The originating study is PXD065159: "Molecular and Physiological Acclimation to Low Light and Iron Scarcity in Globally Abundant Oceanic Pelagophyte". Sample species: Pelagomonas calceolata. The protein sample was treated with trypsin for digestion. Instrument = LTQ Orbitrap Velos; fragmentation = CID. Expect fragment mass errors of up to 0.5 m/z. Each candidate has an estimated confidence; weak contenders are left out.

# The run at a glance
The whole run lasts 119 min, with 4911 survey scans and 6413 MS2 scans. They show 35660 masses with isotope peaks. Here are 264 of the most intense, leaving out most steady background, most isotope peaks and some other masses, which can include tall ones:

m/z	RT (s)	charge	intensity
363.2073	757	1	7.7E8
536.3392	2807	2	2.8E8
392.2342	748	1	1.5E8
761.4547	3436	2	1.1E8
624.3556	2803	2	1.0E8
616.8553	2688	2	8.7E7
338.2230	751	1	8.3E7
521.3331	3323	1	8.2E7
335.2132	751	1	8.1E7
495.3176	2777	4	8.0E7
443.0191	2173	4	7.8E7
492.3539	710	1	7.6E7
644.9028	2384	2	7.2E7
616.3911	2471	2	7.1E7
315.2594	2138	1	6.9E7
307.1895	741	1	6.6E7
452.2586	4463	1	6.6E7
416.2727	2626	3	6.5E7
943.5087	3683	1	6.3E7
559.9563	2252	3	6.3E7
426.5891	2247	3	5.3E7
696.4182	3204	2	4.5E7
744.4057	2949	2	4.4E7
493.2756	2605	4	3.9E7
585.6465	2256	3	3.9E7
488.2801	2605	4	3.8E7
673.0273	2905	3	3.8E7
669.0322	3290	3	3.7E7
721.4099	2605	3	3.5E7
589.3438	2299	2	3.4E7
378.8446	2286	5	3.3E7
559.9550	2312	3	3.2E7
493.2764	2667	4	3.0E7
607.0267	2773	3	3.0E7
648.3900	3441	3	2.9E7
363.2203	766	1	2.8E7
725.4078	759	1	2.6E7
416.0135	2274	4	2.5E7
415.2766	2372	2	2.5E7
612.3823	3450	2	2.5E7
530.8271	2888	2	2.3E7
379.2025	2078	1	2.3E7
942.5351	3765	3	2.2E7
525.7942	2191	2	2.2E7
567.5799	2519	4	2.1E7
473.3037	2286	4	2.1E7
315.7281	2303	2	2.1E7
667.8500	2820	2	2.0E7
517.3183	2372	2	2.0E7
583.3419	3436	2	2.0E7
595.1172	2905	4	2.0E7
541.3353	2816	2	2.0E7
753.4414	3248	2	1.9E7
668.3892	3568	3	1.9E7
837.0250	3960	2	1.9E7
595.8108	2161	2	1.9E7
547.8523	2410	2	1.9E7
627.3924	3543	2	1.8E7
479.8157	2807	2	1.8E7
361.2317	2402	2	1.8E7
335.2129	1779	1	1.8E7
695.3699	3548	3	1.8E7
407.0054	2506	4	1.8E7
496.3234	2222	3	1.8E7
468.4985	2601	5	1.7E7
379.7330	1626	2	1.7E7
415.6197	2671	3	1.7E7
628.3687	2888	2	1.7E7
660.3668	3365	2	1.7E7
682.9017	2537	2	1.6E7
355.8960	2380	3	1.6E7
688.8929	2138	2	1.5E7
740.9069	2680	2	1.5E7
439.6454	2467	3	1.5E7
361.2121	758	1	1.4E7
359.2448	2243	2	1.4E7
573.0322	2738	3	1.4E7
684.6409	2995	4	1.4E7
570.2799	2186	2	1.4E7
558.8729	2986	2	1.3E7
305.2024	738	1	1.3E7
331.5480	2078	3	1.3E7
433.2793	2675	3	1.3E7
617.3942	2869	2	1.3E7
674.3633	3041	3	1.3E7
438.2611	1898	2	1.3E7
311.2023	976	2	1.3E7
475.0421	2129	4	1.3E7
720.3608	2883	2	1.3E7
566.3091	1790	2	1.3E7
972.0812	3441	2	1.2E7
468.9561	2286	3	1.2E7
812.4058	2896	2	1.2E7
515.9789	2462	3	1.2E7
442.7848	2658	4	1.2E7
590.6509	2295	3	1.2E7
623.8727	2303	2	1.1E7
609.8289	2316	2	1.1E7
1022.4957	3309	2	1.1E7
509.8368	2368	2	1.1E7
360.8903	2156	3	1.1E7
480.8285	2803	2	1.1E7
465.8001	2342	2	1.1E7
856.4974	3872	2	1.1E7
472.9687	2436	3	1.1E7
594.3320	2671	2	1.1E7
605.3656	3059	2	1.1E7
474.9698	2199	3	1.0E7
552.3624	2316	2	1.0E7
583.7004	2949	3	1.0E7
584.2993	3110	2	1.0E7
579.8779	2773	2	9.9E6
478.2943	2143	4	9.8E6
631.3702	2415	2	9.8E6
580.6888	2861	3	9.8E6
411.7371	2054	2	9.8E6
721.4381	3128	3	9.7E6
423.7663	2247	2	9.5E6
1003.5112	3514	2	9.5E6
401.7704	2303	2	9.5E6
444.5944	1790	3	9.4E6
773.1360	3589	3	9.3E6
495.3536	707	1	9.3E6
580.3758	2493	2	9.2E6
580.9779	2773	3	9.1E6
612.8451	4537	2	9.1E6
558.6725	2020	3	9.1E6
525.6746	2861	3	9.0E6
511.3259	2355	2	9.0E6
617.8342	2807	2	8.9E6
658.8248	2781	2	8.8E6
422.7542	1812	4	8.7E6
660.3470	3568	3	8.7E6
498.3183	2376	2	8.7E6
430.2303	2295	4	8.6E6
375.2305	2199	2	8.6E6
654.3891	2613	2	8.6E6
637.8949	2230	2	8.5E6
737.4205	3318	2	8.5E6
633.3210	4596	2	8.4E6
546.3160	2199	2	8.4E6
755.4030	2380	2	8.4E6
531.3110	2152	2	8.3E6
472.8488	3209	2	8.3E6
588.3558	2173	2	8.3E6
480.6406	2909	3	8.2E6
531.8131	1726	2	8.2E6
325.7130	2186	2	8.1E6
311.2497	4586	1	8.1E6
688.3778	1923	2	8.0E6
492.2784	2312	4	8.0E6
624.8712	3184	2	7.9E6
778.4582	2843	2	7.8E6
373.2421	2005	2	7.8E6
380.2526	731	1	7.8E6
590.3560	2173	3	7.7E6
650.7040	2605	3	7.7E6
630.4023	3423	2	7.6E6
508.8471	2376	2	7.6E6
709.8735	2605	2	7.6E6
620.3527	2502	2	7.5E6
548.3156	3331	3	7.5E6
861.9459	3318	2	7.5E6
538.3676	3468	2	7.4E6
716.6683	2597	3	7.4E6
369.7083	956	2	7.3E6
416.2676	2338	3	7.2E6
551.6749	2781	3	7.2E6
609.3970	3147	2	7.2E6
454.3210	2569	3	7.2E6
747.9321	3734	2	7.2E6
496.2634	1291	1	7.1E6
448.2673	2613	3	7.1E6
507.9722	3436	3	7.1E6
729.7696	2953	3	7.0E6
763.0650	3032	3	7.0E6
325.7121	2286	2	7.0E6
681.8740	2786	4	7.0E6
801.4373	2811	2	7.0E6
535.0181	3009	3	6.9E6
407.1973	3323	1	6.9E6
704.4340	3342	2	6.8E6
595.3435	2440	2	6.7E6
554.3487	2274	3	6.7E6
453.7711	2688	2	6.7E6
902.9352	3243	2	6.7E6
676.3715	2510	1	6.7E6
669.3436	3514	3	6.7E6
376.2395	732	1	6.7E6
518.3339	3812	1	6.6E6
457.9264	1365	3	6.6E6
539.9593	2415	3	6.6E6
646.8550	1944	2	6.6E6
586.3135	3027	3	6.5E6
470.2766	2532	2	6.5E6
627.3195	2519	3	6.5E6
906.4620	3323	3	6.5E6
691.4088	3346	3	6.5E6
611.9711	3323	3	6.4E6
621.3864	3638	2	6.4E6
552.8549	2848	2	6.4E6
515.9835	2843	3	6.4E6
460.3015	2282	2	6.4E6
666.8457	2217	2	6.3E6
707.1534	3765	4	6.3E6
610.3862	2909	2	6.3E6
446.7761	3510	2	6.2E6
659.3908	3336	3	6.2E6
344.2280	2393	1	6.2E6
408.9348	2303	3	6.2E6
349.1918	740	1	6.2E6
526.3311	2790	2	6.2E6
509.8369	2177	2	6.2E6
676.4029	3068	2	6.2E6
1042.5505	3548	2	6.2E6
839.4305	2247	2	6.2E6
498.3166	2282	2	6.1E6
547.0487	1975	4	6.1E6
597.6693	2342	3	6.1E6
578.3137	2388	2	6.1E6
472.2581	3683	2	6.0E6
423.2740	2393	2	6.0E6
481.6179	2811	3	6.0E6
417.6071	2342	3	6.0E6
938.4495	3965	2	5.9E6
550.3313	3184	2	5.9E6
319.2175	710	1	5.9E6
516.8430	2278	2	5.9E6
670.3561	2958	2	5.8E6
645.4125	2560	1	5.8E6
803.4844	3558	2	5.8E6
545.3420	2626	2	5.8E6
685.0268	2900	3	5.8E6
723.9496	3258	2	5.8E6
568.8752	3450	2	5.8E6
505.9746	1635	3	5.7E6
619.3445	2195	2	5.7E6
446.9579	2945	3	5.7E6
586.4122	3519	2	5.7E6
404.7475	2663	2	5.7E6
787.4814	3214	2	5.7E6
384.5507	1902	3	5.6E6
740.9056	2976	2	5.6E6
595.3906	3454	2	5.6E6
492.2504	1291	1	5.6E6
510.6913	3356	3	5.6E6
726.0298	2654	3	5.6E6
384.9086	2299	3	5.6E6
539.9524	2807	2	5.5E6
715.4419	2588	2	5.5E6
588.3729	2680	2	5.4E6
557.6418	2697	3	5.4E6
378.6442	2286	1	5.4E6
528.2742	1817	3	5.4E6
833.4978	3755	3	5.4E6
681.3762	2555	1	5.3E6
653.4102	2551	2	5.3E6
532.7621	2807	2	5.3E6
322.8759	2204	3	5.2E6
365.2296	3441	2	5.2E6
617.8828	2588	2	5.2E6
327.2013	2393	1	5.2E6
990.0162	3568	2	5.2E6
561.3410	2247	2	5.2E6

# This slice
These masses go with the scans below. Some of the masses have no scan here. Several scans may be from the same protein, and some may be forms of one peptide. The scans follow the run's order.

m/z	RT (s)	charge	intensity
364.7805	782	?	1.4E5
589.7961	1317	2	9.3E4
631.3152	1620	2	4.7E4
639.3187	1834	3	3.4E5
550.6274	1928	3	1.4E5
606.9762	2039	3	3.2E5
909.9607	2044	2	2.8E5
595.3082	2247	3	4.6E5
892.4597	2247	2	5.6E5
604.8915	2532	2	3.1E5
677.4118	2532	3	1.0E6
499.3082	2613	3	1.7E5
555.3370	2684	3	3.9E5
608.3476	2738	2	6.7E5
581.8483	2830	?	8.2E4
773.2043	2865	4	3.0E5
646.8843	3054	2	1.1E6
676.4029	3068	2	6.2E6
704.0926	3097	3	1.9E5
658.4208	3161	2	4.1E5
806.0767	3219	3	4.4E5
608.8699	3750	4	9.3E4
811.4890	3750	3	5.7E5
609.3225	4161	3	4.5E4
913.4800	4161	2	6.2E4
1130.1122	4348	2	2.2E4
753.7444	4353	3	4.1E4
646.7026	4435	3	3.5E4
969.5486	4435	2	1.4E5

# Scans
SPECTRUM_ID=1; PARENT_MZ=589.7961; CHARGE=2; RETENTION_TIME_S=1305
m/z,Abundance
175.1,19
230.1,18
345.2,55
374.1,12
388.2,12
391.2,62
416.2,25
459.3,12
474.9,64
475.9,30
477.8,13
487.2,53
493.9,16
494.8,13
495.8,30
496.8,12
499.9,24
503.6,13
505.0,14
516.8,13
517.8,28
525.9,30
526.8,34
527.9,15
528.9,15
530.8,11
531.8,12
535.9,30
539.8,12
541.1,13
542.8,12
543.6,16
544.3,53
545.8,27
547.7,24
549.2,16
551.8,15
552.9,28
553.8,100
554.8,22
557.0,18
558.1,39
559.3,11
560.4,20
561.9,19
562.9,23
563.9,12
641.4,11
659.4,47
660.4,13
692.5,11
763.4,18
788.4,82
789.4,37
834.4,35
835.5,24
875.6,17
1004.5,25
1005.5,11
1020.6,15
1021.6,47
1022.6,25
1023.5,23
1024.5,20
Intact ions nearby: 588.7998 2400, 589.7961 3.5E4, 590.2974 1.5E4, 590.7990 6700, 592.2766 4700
Best hit: [TMT6plex]-DAATAESER
Certainty: 99%
Other candidates: -
Ion assignments: y1 +R (175.1) | y3 +SE (391.2) | y7 (763.4) | y8 +A (834.4) | b1 +[TMT6plex]-D (345.2) | b2 +A (416.2) | b3 +A (487.2) | b5 +TA (659.4) | b6 +E (788.4) | b7 +S (875.6) | b8 +E (1004.5) | y3-17 (374.1) | b5-18 (641.4) | a2 (388.2) | a3 (459.3) | b5 isotope (660.4) | b6 isotope (789.4) | y8 isotope (835.5) | b8 isotope (1005.5)

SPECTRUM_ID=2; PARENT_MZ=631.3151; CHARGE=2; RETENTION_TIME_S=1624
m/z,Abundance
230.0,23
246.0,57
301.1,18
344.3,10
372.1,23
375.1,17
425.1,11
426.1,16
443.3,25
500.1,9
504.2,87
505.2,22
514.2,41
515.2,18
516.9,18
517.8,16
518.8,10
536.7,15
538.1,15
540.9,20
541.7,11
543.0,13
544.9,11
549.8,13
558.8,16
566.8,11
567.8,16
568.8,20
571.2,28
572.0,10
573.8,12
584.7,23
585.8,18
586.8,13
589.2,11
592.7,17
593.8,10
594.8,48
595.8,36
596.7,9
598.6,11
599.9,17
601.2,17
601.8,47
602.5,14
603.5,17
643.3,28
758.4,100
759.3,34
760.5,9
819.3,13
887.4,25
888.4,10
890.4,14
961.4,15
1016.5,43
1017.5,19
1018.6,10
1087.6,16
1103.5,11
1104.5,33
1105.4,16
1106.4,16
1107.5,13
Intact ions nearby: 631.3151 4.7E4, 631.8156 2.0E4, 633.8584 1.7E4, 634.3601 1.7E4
Best hit: [TMT6plex]-AAAAEDEEAR
Certainty: 99%
Other candidates: -
Ion assignments: y2 +AR (246.0) | y3 +E (375.1) | y4 +E (504.2) | y7 +AED (819.3) | y8 +A (890.4) | y9 +A (961.4) | b1 +[TMT6plex]-A (301.1) | b2 +A (372.1) | b3 +A (443.3) | b4 +A (514.2) | b5 +E (643.3) | b6 +D (758.4) | b7 +E (887.4) | b8 +E (1016.5) | b9 +A (1087.6) | a2 (344.3) | y4 isotope (505.2) | b4 isotope (515.2) | b6 isotope (759.3) | b7 isotope (888.4) | b8 isotope (1017.5)

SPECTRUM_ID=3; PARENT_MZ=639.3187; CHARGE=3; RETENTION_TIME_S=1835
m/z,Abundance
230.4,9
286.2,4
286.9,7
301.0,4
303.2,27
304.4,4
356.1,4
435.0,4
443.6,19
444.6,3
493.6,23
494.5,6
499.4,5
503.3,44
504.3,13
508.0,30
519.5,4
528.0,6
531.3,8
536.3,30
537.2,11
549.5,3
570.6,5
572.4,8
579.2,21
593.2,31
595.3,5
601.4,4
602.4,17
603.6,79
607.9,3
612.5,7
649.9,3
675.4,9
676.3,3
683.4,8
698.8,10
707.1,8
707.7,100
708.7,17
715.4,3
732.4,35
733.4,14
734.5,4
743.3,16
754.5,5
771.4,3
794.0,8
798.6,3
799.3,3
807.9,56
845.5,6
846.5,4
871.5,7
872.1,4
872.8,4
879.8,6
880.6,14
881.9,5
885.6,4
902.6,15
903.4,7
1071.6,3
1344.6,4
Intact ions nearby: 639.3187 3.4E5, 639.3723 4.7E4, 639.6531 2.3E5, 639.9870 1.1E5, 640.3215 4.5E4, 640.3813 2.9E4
Best hit: [TMT6plex]-ARDGAANEGLGGDAEQR
Certainty: 99%
Other candidates: -
Ion assignments: y2 +QR (303.2) | y4 +AE (503.3) | y6 +GD (675.4) | y7 +G (732.4) | y8 +L (845.5) | y9 +G (902.6) | y14 (1344.6) | b3 +[TMT6plex]-ARD (572.4) | b3^2 (286.9) | b6 +GAA (771.4) | b7 +N (885.6) | b7^2 (443.6) | b8^2 +E (508.0) | b9 +G (1071.6) | b9^2 (536.3) | b10^2 +L (593.2) | b12^2 +GG (649.9) | b13^2 +D (707.7) | b14^2 +A (743.3) | b16^2 +EQ (871.5) | y2-17 (286.2) | y7-17 (715.4) | b5-17 (683.4) | b6-17 (754.5) | b13-18^2 or b13-17^2 (698.8) | y4 isotope (504.3) | y6 isotope (676.3) | y7 isotope (733.4) | y8 isotope (846.5) | y9 isotope (903.4)

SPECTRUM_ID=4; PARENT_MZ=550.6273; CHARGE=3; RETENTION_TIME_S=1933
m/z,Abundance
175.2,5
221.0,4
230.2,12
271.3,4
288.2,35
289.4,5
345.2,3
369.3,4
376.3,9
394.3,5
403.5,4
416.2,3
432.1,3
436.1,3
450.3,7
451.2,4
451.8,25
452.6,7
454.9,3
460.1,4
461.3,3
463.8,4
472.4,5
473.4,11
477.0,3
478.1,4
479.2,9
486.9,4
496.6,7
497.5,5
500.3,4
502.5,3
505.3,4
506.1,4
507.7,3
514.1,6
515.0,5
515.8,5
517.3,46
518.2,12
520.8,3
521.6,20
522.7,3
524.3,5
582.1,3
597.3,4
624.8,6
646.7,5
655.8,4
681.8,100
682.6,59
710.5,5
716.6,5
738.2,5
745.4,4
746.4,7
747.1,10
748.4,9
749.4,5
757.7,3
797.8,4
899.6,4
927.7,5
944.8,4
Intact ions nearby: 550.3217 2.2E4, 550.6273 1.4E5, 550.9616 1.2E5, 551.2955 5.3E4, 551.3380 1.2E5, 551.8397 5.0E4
Best hit: [TMT6plex]-K[TMT6plex]AEDQC[Carbamidomethyl]GDLR
Certainty: 95%
Other candidates: -
Ion assignments: y1 +R (175.2) | y2 +L (288.2) | b4^2 (451.8) | b8^2 (681.8)

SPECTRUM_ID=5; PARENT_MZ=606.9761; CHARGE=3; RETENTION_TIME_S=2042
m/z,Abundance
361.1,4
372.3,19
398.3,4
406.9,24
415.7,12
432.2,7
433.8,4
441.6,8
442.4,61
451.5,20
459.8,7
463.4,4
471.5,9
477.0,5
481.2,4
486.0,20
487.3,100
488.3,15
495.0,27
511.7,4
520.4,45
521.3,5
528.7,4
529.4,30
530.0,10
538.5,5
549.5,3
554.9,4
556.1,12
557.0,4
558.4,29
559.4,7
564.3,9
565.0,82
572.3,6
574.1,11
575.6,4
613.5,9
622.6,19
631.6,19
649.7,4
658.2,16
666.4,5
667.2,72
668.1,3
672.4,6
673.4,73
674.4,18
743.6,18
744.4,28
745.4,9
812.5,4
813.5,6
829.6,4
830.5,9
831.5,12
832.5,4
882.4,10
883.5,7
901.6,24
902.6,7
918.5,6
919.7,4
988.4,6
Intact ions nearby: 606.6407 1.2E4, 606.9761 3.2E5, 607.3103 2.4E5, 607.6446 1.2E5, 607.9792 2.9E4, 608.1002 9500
Best hit: [TMT6plex]-LQSNASASSADAPSQR
Certainty: 99%
Other candidates: -
Ion assignments: y4 (487.3) | y6 +DA (673.4) | y7 +A (744.4) | y8 +S (831.5) | y9 +S (918.5) | y9^2 (459.8) | b2 +[TMT6plex]-LQ (471.5) | b4 +SN (672.4) | b5 +A (743.6) | b6 +S (830.5) | b7 +A (901.6) | b8^2 +S (495.0) | b9^2 +S (538.5) | b12^2 +ADA (667.2) | b6-18 (812.5) | b8-18^2 (486.0) | b9-18^2 (529.4) | b10-18^2 (565.0) | y3-18 or b5^2 (372.3) | y5 or b3 (558.4) | b10^2 or y12^2 (574.1) | b11-18^2 or y13-18^2 (622.6) | y13^2 or b11^2 (631.6) | y4 isotope (488.3) | y6 isotope (674.4) | y7 isotope (745.4) | y8 isotope (832.5) | b7 isotope (902.6) | y9 isotope (919.7)

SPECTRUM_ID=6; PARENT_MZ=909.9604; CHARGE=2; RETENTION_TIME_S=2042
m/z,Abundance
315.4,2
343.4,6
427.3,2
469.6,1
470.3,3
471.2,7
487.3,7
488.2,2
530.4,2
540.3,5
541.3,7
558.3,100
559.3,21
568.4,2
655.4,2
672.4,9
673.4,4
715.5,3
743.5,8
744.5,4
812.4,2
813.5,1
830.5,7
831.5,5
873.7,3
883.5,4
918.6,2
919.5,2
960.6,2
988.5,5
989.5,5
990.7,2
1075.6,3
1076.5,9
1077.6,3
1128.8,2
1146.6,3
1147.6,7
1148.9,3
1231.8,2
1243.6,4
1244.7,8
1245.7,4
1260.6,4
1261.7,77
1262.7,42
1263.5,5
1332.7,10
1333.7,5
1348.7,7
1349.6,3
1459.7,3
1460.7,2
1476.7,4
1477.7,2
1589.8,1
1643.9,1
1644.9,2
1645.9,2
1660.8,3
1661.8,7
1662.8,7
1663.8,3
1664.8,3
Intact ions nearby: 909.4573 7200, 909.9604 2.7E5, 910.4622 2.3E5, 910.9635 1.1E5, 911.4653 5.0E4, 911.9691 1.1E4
The same neutral mass as scan 5, in a different charge state and at about the same time. Shared peaks include that scan's b2, b4, b5, b6, y4 and y6.
Best hit: [TMT6plex]-LQSNASASSADAPSQR
Certainty: 99%
Other candidates: -
Ion assignments: y4 (487.3) | y5 +A (558.3) | y6 +D (673.4) | y10 (989.5) | y11 +S (1076.5) | y12 +A (1147.6) | y14 +SN (1348.7) | y15 +Q (1476.7) | b1 +[TMT6plex]-L (343.4) | b2 +Q (471.2) | b4 +SN (672.4) | b5 +A (743.5) | b6 +S (830.5) | b8 +AS (988.5) | b9 +S (1075.6) | b10 +A (1146.6) | b12 +DA (1332.7) | b15 +PSQ (1644.9) | y4-17 (470.3) | y15-17 (1459.7) | b7-18 (883.5) | b11-17 (1244.7) | a1 (315.4) | a3 (530.4) | a5 (715.5) | y13 or b11 (1261.7) | y4 isotope (488.2) | y5 isotope (559.3) | y10 isotope (990.7) | y11 isotope (1077.6) | b11-17 isotope (1245.7) | b12 isotope (1333.7) | y14 isotope (1349.6) | y15-17 isotope (1460.7) | y15 isotope (1477.7) | b15 isotope (1645.9)

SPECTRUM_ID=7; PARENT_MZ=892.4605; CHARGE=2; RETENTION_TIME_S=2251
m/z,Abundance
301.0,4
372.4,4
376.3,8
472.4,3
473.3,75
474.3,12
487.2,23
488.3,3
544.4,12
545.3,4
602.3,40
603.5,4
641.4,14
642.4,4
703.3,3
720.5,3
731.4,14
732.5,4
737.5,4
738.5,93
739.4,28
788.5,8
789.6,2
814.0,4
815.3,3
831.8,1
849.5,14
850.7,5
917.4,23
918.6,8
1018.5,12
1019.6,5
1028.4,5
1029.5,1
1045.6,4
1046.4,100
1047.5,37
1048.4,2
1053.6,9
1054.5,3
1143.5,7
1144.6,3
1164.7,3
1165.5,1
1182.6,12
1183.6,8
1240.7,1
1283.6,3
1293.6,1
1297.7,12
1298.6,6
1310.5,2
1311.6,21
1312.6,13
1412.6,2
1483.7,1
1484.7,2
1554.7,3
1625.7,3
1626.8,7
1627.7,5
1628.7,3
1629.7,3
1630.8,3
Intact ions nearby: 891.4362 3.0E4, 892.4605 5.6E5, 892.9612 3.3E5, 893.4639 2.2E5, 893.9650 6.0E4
Best hit: [TMT6plex]-AADDEGEEPPAPK[TMT6plex]
Certainty: 99%
Other candidates: -
Ion assignments: y1 +K[TMT6plex] (376.3) | y2 +P (473.3) | y3 +A (544.4) | y4 +P (641.4) | y5 +P (738.5) | y8 +GEE (1053.6) | y9 +E (1182.6) | y10 +D (1297.7) | y12 +AD (1483.7) | b2 +[TMT6plex]-AA (372.4) | b3 +D (487.2) | b4 +D (602.3) | b5 +E (731.4) | b6 +G (788.5) | b7 +E (917.4) | b8 +E (1046.4) | b9 +P (1143.5) | b11 +PA (1311.6) | y5-18 (720.5) | y6-18 (849.5) | y9-18 (1164.7) | b8-18 (1028.4) | b11-18 (1293.6) | a5 (703.3) | a8 (1018.5) | a11 (1283.6) | y2 isotope (474.3) | b3 isotope (488.3) | y3 isotope (545.3) | b4 isotope (603.5) | y4 isotope (642.4) | b5 isotope (732.5) | y5 isotope (739.4) | b6 isotope (789.6) | b7 isotope (918.6) | b8-18 isotope (1029.5) | b8 isotope (1047.5) | y8 isotope (1054.5) | b9 isotope (1144.6) | y9 isotope (1183.6) | y10 isotope (1298.6) | b11 isotope (1312.6)

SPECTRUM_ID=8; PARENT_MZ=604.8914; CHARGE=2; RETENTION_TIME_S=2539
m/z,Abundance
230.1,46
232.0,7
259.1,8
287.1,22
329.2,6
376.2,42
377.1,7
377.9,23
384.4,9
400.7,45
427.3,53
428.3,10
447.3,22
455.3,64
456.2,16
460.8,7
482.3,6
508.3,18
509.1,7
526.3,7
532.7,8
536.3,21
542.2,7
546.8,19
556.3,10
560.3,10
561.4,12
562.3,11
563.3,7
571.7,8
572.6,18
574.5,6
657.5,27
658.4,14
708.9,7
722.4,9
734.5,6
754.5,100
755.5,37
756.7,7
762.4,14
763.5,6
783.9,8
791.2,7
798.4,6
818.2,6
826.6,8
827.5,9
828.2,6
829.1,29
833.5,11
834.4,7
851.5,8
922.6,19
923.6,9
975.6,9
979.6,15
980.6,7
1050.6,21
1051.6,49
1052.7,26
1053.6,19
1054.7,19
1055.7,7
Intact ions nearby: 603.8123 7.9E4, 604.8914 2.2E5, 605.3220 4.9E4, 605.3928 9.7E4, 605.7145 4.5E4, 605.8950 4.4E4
Best hit: [TMT6plex]-GPAPPLAK[TMT6plex]
Certainty: 99%
Other candidates: -
Ion assignments: y1 +K[TMT6plex] (376.2) | y2 +A (447.3) | y3 +L (560.3) | y4 +P (657.5) | y4^2 (329.2) | y5 +P (754.5) | y5^2 (377.9) | y7 +PA (922.6) | b1 +[TMT6plex]-G (287.1) | b3 +PA (455.3) | b6 +PPL (762.4) | b7 +A (833.5) | a1 (259.1) | a3 (427.3) | a6 (734.5) | y1 isotope (377.1) | b3 isotope (456.2) | y4 isotope (658.4) | y5 isotope (755.5) | b6 isotope (763.5) | b7 isotope (834.4) | y7 isotope (923.6)

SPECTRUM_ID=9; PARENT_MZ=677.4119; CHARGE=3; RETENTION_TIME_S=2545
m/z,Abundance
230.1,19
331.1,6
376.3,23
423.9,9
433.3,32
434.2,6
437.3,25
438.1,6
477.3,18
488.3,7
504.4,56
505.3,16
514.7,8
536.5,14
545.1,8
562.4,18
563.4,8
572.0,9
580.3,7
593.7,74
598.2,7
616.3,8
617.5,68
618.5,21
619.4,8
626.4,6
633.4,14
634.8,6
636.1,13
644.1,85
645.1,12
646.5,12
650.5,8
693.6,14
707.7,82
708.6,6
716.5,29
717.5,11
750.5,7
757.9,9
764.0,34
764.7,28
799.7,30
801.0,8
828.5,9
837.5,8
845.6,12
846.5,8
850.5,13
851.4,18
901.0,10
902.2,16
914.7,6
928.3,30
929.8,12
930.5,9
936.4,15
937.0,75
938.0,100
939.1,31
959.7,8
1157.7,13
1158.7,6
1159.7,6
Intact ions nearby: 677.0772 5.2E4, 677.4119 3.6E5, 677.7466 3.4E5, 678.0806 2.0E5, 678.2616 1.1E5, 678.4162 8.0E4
Best hit: [TMT6plex]-TGQK[TMT6plex]PTNEVLAGK[TMT6plex]
Certainty: 99%
Other candidates: -
Ion assignments: y1 +K[TMT6plex] (376.3) | y2 +G (433.3) | y3 +A (504.4) | y4 +L (617.5) | y5 +V (716.5) | y6 +E (845.6) | y7 +N (959.7) | y9 +PT (1157.7) | y10^2 +K[TMT6plex] (757.9) | y12^2 +GQ (850.5) | b1 +[TMT6plex]-T (331.1) | b4^2 +GQK[TMT6plex] (437.3) | b6^2 +PT (536.5) | b7^2 +N (593.7) | b9^2 +EV (707.7) | b10^2 +L (764.0) | b11^2 +A (799.7) | a3 (488.3) | y2 isotope (434.2) | y3 isotope (505.3) | y4 isotope (618.5) | y5 isotope (717.5) | y6 isotope (846.5) | y9 isotope (1158.7)

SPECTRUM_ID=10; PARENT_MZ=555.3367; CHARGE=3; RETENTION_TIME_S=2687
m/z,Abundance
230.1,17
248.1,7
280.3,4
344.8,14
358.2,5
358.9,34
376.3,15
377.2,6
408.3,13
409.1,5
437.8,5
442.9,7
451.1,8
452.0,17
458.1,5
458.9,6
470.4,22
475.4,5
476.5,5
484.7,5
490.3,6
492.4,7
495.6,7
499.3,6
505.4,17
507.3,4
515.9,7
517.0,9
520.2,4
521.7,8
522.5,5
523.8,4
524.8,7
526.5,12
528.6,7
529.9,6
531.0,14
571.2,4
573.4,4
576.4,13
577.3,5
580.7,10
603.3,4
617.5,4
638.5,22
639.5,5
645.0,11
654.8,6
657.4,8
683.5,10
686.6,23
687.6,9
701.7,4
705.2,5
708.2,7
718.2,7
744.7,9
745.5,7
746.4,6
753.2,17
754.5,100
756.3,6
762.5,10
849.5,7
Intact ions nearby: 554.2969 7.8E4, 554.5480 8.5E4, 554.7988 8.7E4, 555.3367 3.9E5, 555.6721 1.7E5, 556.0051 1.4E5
Best hit: [TMT6plex]-K[TMT6plex]EVSWAEK[TMT6plex]
Certainty: 99%
Other candidates: -
Ion assignments: y1 +K[TMT6plex] (376.3) | y2 +E (505.4) | y3 +A (576.4) | y4 +W (762.5) | y5 +S (849.5) | b2^2 +[TMT6plex]-K[TMT6plex]E (358.9) | b3^2 +V (408.3) | b4^2 +S (452.0) | b6^2 +WA (580.7) | b7^2 +E (645.0) | y1 isotope (377.2) | y3 isotope (577.3)

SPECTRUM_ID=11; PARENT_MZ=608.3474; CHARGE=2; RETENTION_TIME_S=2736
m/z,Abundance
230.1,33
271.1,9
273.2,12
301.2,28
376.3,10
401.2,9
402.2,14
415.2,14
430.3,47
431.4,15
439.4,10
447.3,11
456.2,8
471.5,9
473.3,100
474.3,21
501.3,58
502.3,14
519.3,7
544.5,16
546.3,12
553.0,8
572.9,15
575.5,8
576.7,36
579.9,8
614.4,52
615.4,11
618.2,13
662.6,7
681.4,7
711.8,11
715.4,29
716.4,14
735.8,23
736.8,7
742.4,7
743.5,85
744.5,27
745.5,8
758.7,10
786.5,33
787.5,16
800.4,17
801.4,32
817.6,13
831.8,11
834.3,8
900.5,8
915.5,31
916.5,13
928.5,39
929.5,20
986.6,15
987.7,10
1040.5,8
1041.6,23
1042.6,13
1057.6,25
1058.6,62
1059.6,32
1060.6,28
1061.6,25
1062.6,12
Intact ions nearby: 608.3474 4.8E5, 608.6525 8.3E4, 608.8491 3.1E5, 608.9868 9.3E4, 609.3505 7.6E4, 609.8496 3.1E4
Best hit: [TMT6plex]-AEALEGQLR
Certainty: 99%
Other candidates: -
Ion assignments: y4 (473.3) | y6 +LE (715.4) | y7 +A (786.5) | y8 +E (915.5) | b1 +[TMT6plex]-A (301.2) | b2 +E (430.3) | b3 +A (501.3) | b4 +L (614.4) | b5 +E (743.5) | b6 +G (800.4) | b7 +Q (928.5) | b8 +L (1041.6) | a1 (273.2) | a2 (402.2) | a7 (900.5) | b2 isotope (431.4) | y4 isotope (474.3) | b3 isotope (502.3) | b4 isotope (615.4) | y6 isotope (716.4) | b5 isotope (744.5) | y7 isotope (787.5) | y8 isotope (916.5) | b7 isotope (929.5) | b8 isotope (1042.6)

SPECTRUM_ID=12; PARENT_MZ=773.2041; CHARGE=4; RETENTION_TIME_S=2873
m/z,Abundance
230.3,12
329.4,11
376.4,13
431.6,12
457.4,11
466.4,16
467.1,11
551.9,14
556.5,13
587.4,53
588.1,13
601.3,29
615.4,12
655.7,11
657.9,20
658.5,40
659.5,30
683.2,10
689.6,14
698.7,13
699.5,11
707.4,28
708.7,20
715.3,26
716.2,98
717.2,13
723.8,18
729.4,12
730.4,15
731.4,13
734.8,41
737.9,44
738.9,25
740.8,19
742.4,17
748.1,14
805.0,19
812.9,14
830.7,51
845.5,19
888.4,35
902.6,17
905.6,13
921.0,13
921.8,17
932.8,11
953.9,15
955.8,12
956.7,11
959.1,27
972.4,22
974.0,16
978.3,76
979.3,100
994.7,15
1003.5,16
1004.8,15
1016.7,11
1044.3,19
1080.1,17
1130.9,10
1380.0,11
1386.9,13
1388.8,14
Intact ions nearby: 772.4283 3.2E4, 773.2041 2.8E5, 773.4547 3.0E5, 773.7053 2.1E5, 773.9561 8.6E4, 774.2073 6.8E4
Best hit: [TMT6plex]-VGAVVTK[TMT6plex]SDDVSNADAVAAQK[TMT6plex]K[TMT6plex]
Certainty: 99%
Other candidates: -
Ion assignments: y1 +K[TMT6plex] (376.4) | y3^2 +QK[TMT6plex] (431.6) | y4 +A (932.8) | y4^2 (467.1) | y5 +A (1003.5) | y6^2 +V (551.9) | y7^2 +A (587.4) | y10^2 +NAD (737.9) | y12^2 +VS (830.7) | y13^2 +D (888.4) | b1 +[TMT6plex]-V (329.4) | b3 +GA (457.4) | b4 +V (556.5) | b9^2 (658.5) | b10^2 +D (716.2) | b15^2 (959.1) | b16^2 +A (994.7) | b17^2 +V (1044.3) | b18^2 +A (1080.1)

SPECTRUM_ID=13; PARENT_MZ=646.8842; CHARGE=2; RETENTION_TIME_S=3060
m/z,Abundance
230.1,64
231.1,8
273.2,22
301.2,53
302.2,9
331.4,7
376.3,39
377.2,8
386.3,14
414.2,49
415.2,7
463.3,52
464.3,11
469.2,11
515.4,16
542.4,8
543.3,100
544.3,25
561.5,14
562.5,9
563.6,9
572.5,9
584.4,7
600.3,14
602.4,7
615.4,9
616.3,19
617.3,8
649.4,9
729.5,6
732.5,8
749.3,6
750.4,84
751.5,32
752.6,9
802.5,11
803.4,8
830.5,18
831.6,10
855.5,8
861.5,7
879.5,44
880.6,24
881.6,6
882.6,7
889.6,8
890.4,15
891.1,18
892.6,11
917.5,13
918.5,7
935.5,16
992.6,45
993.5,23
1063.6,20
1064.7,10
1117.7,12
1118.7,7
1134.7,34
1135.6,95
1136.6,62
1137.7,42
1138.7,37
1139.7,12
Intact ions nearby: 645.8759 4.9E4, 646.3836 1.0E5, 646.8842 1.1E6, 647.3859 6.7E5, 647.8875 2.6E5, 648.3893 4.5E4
Best hit: [TMT6plex]-ALETWSK[TMT6plex]
Certainty: 99%
Other candidates: -
Ion assignments: y1 +K[TMT6plex] (376.3) | y2 +S (463.3) | y3 +W (649.4) | y4 +T (750.4) | y5 +E (879.5) | y6 +L (992.6) | b1 +[TMT6plex]-A (301.2) | b2 +L (414.2) | b3 +E (543.3) | b5 +TW (830.5) | b6 +S (917.5) | y4-18 (732.5) | y5-18 (861.5) | a1 (273.2) | a2 (386.3) | a3 (515.4) | a5 (802.5) | y1 isotope (377.2) | b2 isotope (415.2) | y2 isotope (464.3) | b3 isotope (544.3) | y4 isotope (751.5) | b5 isotope (831.6) | y5 isotope (880.6) | b6 isotope (918.5) | y6 isotope (993.5)

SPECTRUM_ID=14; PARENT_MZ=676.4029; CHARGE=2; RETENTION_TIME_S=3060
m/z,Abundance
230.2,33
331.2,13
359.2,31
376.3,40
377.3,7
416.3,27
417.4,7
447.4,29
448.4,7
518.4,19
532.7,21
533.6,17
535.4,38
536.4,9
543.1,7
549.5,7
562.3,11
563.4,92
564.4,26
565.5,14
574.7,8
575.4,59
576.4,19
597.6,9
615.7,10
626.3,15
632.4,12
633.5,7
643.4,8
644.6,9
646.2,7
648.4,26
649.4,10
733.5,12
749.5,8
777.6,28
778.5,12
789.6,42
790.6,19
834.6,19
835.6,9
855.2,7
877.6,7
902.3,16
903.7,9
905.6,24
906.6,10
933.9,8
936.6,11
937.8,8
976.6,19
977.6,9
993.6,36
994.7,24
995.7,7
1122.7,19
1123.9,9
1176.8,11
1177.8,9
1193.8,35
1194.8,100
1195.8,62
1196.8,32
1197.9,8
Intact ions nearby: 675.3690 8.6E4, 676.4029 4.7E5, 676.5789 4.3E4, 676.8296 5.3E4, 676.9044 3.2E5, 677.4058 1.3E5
Best hit: [TMT6plex]-EGFLTGAAK[TMT6plex]
Certainty: 99%
Other candidates: -
Ion assignments: y1 +K[TMT6plex] (376.3) | y2 +A (447.4) | y3 +A (518.4) | y4 +G (575.4) | y6 +LT (789.6) | y7 +F (936.6) | y8 +G (993.6) | b1 +[TMT6plex]-E (359.2) | b2 +G (416.3) | b3 +F (563.4) | b5 +LT (777.6) | b6 +G (834.6) | b7 +A (905.6) | b8 +A (976.6) | a1 (331.2) | a3 (535.4) | a5 (749.5) | a7 (877.6) | y1 isotope (377.3) | b2 isotope (417.4) | y2 isotope (448.4) | b3 isotope (564.4) | y4 isotope (576.4) | b5 isotope (778.5) | y6 isotope (790.6) | b6 isotope (835.6) | b7 isotope (906.6) | y7 isotope (937.8) | b8 isotope (977.6) | y8 isotope (994.7)

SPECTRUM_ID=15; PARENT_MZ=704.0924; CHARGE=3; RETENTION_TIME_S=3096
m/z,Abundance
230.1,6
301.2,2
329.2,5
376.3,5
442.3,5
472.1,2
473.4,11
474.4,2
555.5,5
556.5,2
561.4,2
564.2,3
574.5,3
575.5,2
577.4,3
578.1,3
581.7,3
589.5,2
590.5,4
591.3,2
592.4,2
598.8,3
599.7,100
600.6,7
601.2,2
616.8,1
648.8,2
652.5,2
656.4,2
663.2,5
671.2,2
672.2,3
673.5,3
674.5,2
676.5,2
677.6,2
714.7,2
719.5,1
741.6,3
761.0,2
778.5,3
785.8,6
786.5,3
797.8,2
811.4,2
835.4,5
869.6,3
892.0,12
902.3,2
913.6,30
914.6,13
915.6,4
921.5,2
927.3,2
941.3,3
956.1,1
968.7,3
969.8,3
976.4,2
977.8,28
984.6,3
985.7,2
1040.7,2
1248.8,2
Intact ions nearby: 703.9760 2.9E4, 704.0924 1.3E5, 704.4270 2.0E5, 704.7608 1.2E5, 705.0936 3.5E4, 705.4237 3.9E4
Best hit: [TMT6plex]-VIIENDAPSRLVTPK[TMT6plex]
Certainty: 99%
Other candidates: -
Ion assignments: y1 +K[TMT6plex] (376.3) | y2 +P (473.4) | y3 +T (574.5) | y4 +V (673.5) | y5 +L (786.5) | y9^2 (599.7) | y12^2 +END (778.5) | b1 +[TMT6plex]-V (329.2) | b2 +I (442.3) | b3 +I (555.5) | b6 +END (913.6) | b7 +A (984.6) | b10^2 +PSR (663.2) | a1 (301.2) | y2 isotope (474.4) | b3 isotope (556.5) | b6 isotope (914.6) | b7 isotope (985.7)

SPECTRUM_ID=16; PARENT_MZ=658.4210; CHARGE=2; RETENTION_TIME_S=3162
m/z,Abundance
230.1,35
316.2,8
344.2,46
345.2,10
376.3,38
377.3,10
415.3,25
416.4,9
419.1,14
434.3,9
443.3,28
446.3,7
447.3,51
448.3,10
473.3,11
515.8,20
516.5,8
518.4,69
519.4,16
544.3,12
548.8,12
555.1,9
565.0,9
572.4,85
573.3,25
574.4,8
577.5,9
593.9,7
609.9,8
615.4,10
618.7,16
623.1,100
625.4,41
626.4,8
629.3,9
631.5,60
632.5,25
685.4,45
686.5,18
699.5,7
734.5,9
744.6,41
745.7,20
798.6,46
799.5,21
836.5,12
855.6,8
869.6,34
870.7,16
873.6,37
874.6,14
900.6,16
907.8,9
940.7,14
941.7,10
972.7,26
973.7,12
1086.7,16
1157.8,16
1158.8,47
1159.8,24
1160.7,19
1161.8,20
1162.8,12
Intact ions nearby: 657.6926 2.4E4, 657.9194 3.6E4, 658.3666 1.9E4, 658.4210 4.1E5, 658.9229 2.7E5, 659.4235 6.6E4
Best hit: [TMT6plex]-NVELLAAK[TMT6plex]
Certainty: 99%
Other candidates: -
Ion assignments: y1 +K[TMT6plex] (376.3) | y2 +A (447.3) | y3 +A (518.4) | y4 +L (631.5) | y5 +L (744.6) | y6 +E (873.6) | y7 +V (972.7) | b1 +[TMT6plex]-N (344.2) | b2 +V (443.3) | b3 +E (572.4) | b4 +L (685.4) | b5 +L (798.6) | b6 +A (869.6) | b7 +A (940.7) | y6-18 (855.6) | a1 (316.2) | a2 (415.3) | a3 (544.3) | y1 isotope (377.3) | y2 isotope (448.3) | y3 isotope (519.4) | b3 isotope (573.3) | y4 isotope (632.5) | b4 isotope (686.5) | y5 isotope (745.7) | b5 isotope (799.5) | b6 isotope (870.7) | y6 isotope (874.6) | b7 isotope (941.7) | y7 isotope (973.7)

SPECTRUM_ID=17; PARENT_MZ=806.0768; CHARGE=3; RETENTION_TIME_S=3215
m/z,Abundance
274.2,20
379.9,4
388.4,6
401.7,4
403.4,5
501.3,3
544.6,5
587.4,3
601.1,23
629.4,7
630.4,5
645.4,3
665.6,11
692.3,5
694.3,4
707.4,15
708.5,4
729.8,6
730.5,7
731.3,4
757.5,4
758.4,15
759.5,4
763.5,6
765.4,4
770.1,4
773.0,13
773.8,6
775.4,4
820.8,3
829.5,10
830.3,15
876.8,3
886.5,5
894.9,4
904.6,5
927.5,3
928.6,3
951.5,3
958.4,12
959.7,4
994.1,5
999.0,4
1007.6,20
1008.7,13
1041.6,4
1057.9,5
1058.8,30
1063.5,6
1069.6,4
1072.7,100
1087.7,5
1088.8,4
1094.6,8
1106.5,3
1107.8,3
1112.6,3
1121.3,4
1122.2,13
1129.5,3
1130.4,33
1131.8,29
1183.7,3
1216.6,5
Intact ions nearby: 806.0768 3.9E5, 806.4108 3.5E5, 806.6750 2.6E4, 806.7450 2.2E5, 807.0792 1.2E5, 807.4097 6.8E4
Best hit: [TMT6plex]-ASLQEAEEEAAQERLEEVR
Certainty: 99%
Other candidates: -
Ion assignments: y2 +VR (274.2) | y3 +E (403.4) | y5 +LE (645.4) | y10^2 (601.1) | y11^2 +E (665.6) | y12^2 +E (729.8) | y14^2 +AE (830.3) | y18^2 (1058.8) | b2 +[TMT6plex]-AS (388.4) | b3 +L (501.3) | b4 +Q (629.4) | b5 +E (758.4) | b6 +A (829.5) | b8 +EE (1087.7) | b9 +E (1216.6) | b14^2 (886.5) | b16^2 +LE (1007.6) | y8-17 (1041.6) | y10-17 (1183.7) | b8-18 (1069.6) | y16^2 or b7 (958.4) | b5 isotope (759.5) | b8 isotope (1088.8)

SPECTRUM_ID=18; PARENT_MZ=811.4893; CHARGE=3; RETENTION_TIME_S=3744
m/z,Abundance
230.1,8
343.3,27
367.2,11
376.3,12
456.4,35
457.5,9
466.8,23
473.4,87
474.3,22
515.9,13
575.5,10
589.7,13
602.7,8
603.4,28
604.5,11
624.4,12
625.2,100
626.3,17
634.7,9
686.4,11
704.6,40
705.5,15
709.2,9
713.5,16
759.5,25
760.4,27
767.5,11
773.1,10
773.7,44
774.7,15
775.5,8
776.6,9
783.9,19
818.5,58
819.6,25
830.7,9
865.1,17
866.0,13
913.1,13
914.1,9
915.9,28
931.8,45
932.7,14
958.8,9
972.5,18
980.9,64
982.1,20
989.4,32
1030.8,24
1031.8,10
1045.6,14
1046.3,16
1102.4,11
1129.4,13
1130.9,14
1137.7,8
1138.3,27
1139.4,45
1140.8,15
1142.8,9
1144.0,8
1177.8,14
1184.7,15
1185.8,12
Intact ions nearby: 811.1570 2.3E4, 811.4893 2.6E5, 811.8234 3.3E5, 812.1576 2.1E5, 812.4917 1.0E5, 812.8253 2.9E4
Best hit: [TMT6plex]-LLFTNPPGDAFVTK[TMT6plex]PK[TMT6plex]
Certainty: 99%
Other candidates: -
Ion assignments: y1 +K[TMT6plex] (376.3) | y2 +P (473.4) | y3 +K[TMT6plex] (830.7) | y4 +T (931.8) | y5 +V (1030.8) | y5^2 (515.9) | y6 +F (1177.8) | y7^2 +A (625.2) | y10^2 +PGD (759.5) | y12^2 +NP (865.1) | y13^2 +T (915.9) | y14^2 +F (989.4) | y15^2 +L (1045.6) | b1 +[TMT6plex]-L (343.3) | b2 +L (456.4) | b3 +F (603.4) | b4 +T (704.6) | b5 +N (818.5) | b9 (1184.7) | b14^2 (980.9) | a3 (575.5) | b2 isotope (457.5) | y2 isotope (474.3) | b3 isotope (604.5) | b4 isotope (705.5) | b5 isotope (819.6) | y4 isotope (932.7) | y5 isotope (1031.8) | b9 isotope (1185.8)

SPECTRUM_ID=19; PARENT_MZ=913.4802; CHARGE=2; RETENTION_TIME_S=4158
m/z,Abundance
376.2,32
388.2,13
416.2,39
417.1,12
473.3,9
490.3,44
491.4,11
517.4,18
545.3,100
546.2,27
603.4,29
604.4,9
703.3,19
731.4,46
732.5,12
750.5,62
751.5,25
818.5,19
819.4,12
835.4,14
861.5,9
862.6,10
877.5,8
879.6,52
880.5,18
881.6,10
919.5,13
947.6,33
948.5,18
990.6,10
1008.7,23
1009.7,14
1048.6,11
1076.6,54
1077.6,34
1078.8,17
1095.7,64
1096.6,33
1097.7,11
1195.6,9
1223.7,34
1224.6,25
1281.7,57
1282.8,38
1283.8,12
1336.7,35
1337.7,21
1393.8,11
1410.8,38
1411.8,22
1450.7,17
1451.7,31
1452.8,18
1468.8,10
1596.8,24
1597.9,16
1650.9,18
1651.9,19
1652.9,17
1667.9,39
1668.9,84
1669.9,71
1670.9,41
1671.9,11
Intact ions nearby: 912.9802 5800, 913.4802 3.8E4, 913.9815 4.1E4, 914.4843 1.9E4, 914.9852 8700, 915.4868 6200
Best hit: [TMT6plex]-WEWSEEFLNK[TMT6plex]
Certainty: 99%
Other candidates: -
Ion assignments: y1 +K[TMT6plex] (376.2) | y2 +N (490.3) | y3 +L (603.4) | y4 +F (750.5) | y5 +E (879.6) | y6 +E (1008.7) | y7 +S (1095.7) | y8 +W (1281.7) | y9 +E (1410.8) | b1 +[TMT6plex]-W (416.2) | b2 +E (545.3) | b3 +W (731.4) | b4 +S (818.5) | b5 +E (947.6) | b6 +E (1076.6) | b7 +F (1223.7) | b8 +L (1336.7) | b9 +N (1450.7) | y2-17 (473.3) | y5-18 (861.5) | y5-17 (862.6) | y6-18 (990.6) | y9-17 (1393.8) | a1 (388.2) | a2 (517.4) | a3 (703.3) | a7 (1195.6) | b1 isotope (417.1) | y2 isotope (491.4) | b2 isotope (546.2) | y3 isotope (604.4) | y4 isotope (751.5) | b4 isotope (819.4) | y5 isotope (880.5) | b5 isotope (948.5) | y6 isotope (1009.7) | b6 isotope (1077.6) | y7 isotope (1096.6) | b7 isotope (1224.6) | y8 isotope (1282.8) | b8 isotope (1337.7) | y9 isotope (1411.8)

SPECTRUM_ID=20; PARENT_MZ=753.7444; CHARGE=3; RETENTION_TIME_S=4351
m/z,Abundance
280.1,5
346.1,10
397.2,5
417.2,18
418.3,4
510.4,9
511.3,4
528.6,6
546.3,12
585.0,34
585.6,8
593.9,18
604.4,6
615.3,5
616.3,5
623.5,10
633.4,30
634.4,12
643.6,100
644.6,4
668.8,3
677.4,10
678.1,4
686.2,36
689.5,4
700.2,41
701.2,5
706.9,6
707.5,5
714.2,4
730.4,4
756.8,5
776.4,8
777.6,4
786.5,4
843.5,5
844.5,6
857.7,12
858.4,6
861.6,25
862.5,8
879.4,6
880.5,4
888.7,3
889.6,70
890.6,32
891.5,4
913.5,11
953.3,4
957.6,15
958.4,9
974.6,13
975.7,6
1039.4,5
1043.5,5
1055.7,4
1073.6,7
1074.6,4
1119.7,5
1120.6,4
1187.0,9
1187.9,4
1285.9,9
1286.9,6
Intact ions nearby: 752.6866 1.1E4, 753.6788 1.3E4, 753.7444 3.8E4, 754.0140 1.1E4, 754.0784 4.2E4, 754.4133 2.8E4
Best hit: [TMT6plex]-AFGVN[Deamidated]GIPSLVLLDSEANGR
Certainty: 95%
Other candidates: -
Ion assignments: y3 +NGR (346.1) | y4 +A (417.2) | y5 +E (546.3) | y6 +S (633.4) | y8 +LD (861.6) | y9 +L (974.6) | y13^2 (686.2) | b4 (604.4) | b6 +N[Deamidated]G (776.4) | b7 +I (889.6) | b11 (1285.9) | b11^2 (643.6) | b12^2 +L (700.2) | b15^2 +LDS (857.7) | y7-18 (730.4) | y8-18 (843.5) | y8-17 (844.5) | b10-18^2 or y11-18^2 (585.0) | y11^2 or b10^2 (593.9) | b17^2 or y9-17 (957.6) | b10 or y11 (1187.0) | y4 isotope (418.3) | y6 isotope (634.4) | y8 isotope (862.5) | b7 isotope (890.6) | y9 isotope (975.7) | b11 isotope (1286.9)

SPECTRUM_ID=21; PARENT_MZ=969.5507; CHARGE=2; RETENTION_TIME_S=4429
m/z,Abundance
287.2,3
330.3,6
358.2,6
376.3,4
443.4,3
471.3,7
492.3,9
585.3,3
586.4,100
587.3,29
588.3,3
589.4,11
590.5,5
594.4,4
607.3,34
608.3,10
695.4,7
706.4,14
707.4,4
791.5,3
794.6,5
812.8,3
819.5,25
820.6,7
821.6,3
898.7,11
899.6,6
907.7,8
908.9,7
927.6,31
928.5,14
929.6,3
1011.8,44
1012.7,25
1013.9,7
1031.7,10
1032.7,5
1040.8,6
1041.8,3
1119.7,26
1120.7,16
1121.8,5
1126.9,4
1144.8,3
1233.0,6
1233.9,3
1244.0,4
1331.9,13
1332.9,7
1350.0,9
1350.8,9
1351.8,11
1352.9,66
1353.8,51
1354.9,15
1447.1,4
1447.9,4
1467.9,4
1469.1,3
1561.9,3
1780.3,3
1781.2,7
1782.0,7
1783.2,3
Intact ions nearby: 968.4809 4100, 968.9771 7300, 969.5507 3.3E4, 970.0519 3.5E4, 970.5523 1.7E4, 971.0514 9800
Best hit: [TMT6plex]-GALDPEDLPLVPLFGR
Certainty: 95%
Other candidates: -
Ion assignments: y4 (492.3) | y5 +P (589.4) | y8 +PLV (898.7) | y9 +L (1011.8) | y10 +D (1126.9) | y12 +PE (1352.9) | y13 +D (1467.9) | b1 +[TMT6plex]-G (287.2) | b2 +A (358.2) | b3 +L (471.3) | b4 +D (586.4) | b7 +PED (927.6) | b11 (1350.0) | b6-18 (794.6) | b9-18 (1119.7) | b11-18 (1331.9) | a2 (330.3) | a3 (443.4) | b4 isotope (587.3) | y5 isotope (590.5) | b7 isotope (928.5) | y9 isotope (1012.7) | b9-18 isotope (1120.7) | b11-18 isotope (1332.9) | y12 isotope (1353.8) | y13 isotope (1469.1)

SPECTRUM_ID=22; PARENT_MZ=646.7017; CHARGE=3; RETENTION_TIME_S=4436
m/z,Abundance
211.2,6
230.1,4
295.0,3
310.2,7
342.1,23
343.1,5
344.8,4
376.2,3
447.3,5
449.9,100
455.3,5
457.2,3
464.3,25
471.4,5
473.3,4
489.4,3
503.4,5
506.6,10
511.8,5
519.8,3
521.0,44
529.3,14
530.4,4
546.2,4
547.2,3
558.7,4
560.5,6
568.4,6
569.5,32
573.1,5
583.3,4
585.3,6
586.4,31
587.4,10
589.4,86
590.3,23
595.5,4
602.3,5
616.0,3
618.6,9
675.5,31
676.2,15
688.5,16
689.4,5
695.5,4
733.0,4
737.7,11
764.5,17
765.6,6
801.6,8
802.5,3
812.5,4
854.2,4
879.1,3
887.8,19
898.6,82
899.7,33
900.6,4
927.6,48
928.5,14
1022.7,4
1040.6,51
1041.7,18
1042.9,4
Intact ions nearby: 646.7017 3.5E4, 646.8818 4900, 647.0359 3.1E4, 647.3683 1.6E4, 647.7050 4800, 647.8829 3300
The same neutral mass as scan 21, in a different charge state and at about the same time. Recurring here: that scan's b3, b4, b7, y5 and y8.
Best hit: [TMT6plex]-GALDPEDLPLVPLFGR
Certainty: 99%
Other candidates: -
Ion assignments: y5 (589.4) | y6 +V (688.5) | y6^2 (344.8) | y7 +L (801.6) | y8 +P (898.6) | y8^2 (449.9) | y9^2 +L (506.6) | b3 +[TMT6plex]-GAL (471.4) | b4 +D (586.4) | b6 +PE (812.5) | b7 +D (927.6) | b7^2 (464.3) | b8 +L (1040.6) | b8^2 (521.0) | b9^2 +P (569.5) | b11^2 +LV (675.5) | b14^2 +PLF (854.2) | b4-18 (568.4) | b4 isotope (587.4) | y5 isotope (590.3) | y6 isotope (689.4) | y7 isotope (802.5) | y8 isotope (899.7) | b7 isotope (928.5) | b8 isotope (1041.7)

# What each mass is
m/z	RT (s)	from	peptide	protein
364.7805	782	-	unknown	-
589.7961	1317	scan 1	[TMT6plex]-DAATAESER	NUA/TPR/MLP1-2-like domain-containing protein (A0A8J2SI50)
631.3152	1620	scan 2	[TMT6plex]-AAAAEDEEAR	Histone H1 (A0A8J2X491)
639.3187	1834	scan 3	[TMT6plex]-ARDGAANEGLGGDAEQR	NUA/TPR/MLP1-2-like domain-containing protein (A0A8J2SI50)
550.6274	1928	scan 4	[TMT6plex]-K[TMT6plex]AEDQC[Carbamidomethyl]GDLR	NUA/TPR/MLP1-2-like domain-containing protein (A0A8J2SI50)
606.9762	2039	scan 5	[TMT6plex]-LQSNASASSADAPSQR	GYF domain-containing protein (A0A8J2SWM6)
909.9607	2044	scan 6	[TMT6plex]-LQSNASASSADAPSQR	GYF domain-containing protein (A0A8J2SWM6)
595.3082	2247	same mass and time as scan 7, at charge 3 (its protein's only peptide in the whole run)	[TMT6plex]-AADDEGEEPPAPK[TMT6plex]	Peroxisomal membrane protein MPV17 (A0A8J2ST67) (rests on one peptide)
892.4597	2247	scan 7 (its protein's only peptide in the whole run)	[TMT6plex]-AADDEGEEPPAPK[TMT6plex]	Peroxisomal membrane protein MPV17 (A0A8J2ST67) (rests on one peptide)
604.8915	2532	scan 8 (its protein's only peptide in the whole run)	[TMT6plex]-GPAPPLAK[TMT6plex]	Uncharacterized protein (A0A8J2S308) (rests on one peptide)
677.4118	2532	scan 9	[TMT6plex]-TGQK[TMT6plex]PTNEVLAGK[TMT6plex]	Thioredoxin domain-containing protein (A0A8J2T230)
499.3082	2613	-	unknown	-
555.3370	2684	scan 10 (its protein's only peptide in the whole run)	[TMT6plex]-K[TMT6plex]EVSWAEK[TMT6plex]	Phosphofructokinase domain-containing protein (A0A6S8SG03) (rests on one peptide)
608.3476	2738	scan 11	[TMT6plex]-AEALEGQLR	NUA/TPR/MLP1-2-like domain-containing protein (A0A8J2SI50)
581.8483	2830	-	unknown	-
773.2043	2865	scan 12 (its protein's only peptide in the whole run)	[TMT6plex]-VGAVVTK[TMT6plex]SDDVSNADAVAAQK[TMT6plex]K[TMT6plex]	Uncharacterized protein (A0A8J2SDD2) (rests on one peptide)
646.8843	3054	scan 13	[TMT6plex]-ALETWSK[TMT6plex]	GYF domain-containing protein (A0A8J2SWM6)
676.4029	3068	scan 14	[TMT6plex]-EGFLTGAAK[TMT6plex]	Uncharacterized protein (A0A8J2S7S2)
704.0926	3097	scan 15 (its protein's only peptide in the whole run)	[TMT6plex]-VIIENDAPSRLVTPK[TMT6plex]	SET domain-containing protein (A0A8J2WRZ4) (rests on one peptide)
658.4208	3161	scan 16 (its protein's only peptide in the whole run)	[TMT6plex]-NVELLAAK[TMT6plex]	RecA family profile 1 domain-containing protein (A0A8J2S959) (rests on one peptide)
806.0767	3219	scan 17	[TMT6plex]-ASLQEAEEEAAQERLEEVR	Histone H1 (A0A8J2X491)
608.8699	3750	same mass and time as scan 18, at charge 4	[TMT6plex]-LLFTNPPGDAFVTK[TMT6plex]PK[TMT6plex]	GYF domain-containing protein (A0A8J2SWM6)
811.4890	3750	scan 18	[TMT6plex]-LLFTNPPGDAFVTK[TMT6plex]PK[TMT6plex]	GYF domain-containing protein (A0A8J2SWM6)
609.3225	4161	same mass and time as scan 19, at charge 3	[TMT6plex]-WEWSEEFLNK[TMT6plex]	Uncharacterized protein (A0A8J2S7S2)
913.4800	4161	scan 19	[TMT6plex]-WEWSEEFLNK[TMT6plex]	Uncharacterized protein (A0A8J2S7S2)
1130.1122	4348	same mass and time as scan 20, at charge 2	[TMT6plex]-AFGVN[Deamidated]GIPSLVLLDSEANGR	Thioredoxin domain-containing protein (A0A8J2T230)
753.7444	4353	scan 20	[TMT6plex]-AFGVN[Deamidated]GIPSLVLLDSEANGR	Thioredoxin domain-containing protein (A0A8J2T230)
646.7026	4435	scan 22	[TMT6plex]-GALDPEDLPLVPLFGR	Peptidase M16C associated domain-containing protein (A0A8J2SL74)
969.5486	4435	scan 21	[TMT6plex]-GALDPEDLPLVPLFGR	Peptidase M16C associated domain-containing protein (A0A8J2SL74)

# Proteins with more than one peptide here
- Scans 1, 3, 4 and 11: 4 peptides of NUA/TPR/MLP1-2-like domain-containing protein (PECAL_3P24240, A0A8J2SI50). These scans cover residues 792-800, 951-959, 1129-1145 and 1249-1258 of its 1591 residues.
- Scans 2 and 17: 2 peptides of Histone H1 (PECAL_4P11490, A0A8J2X491). These scans cover residues 110-128 and 461-470 of its 1429 residues.
- Scans 5, 6, 13 and 18: 3 peptides of GYF domain-containing protein (PECAL_4P20130, A0A8J2SWM6). These scans cover residues 79-94, 371-386 and 621-627 of its 725 residues.
- Scans 9 and 20: 2 peptides of Thioredoxin domain-containing protein (PECAL_6P15270, A0A8J2T230). These scans cover residues 19-31 and 251-270 of its 415 residues.
- Scans 14 and 19: 2 peptides of Uncharacterized protein (PECAL_1P12210, A0A8J2S7S2). These scans cover residues 108-117 and 151-159 of its 197 residues.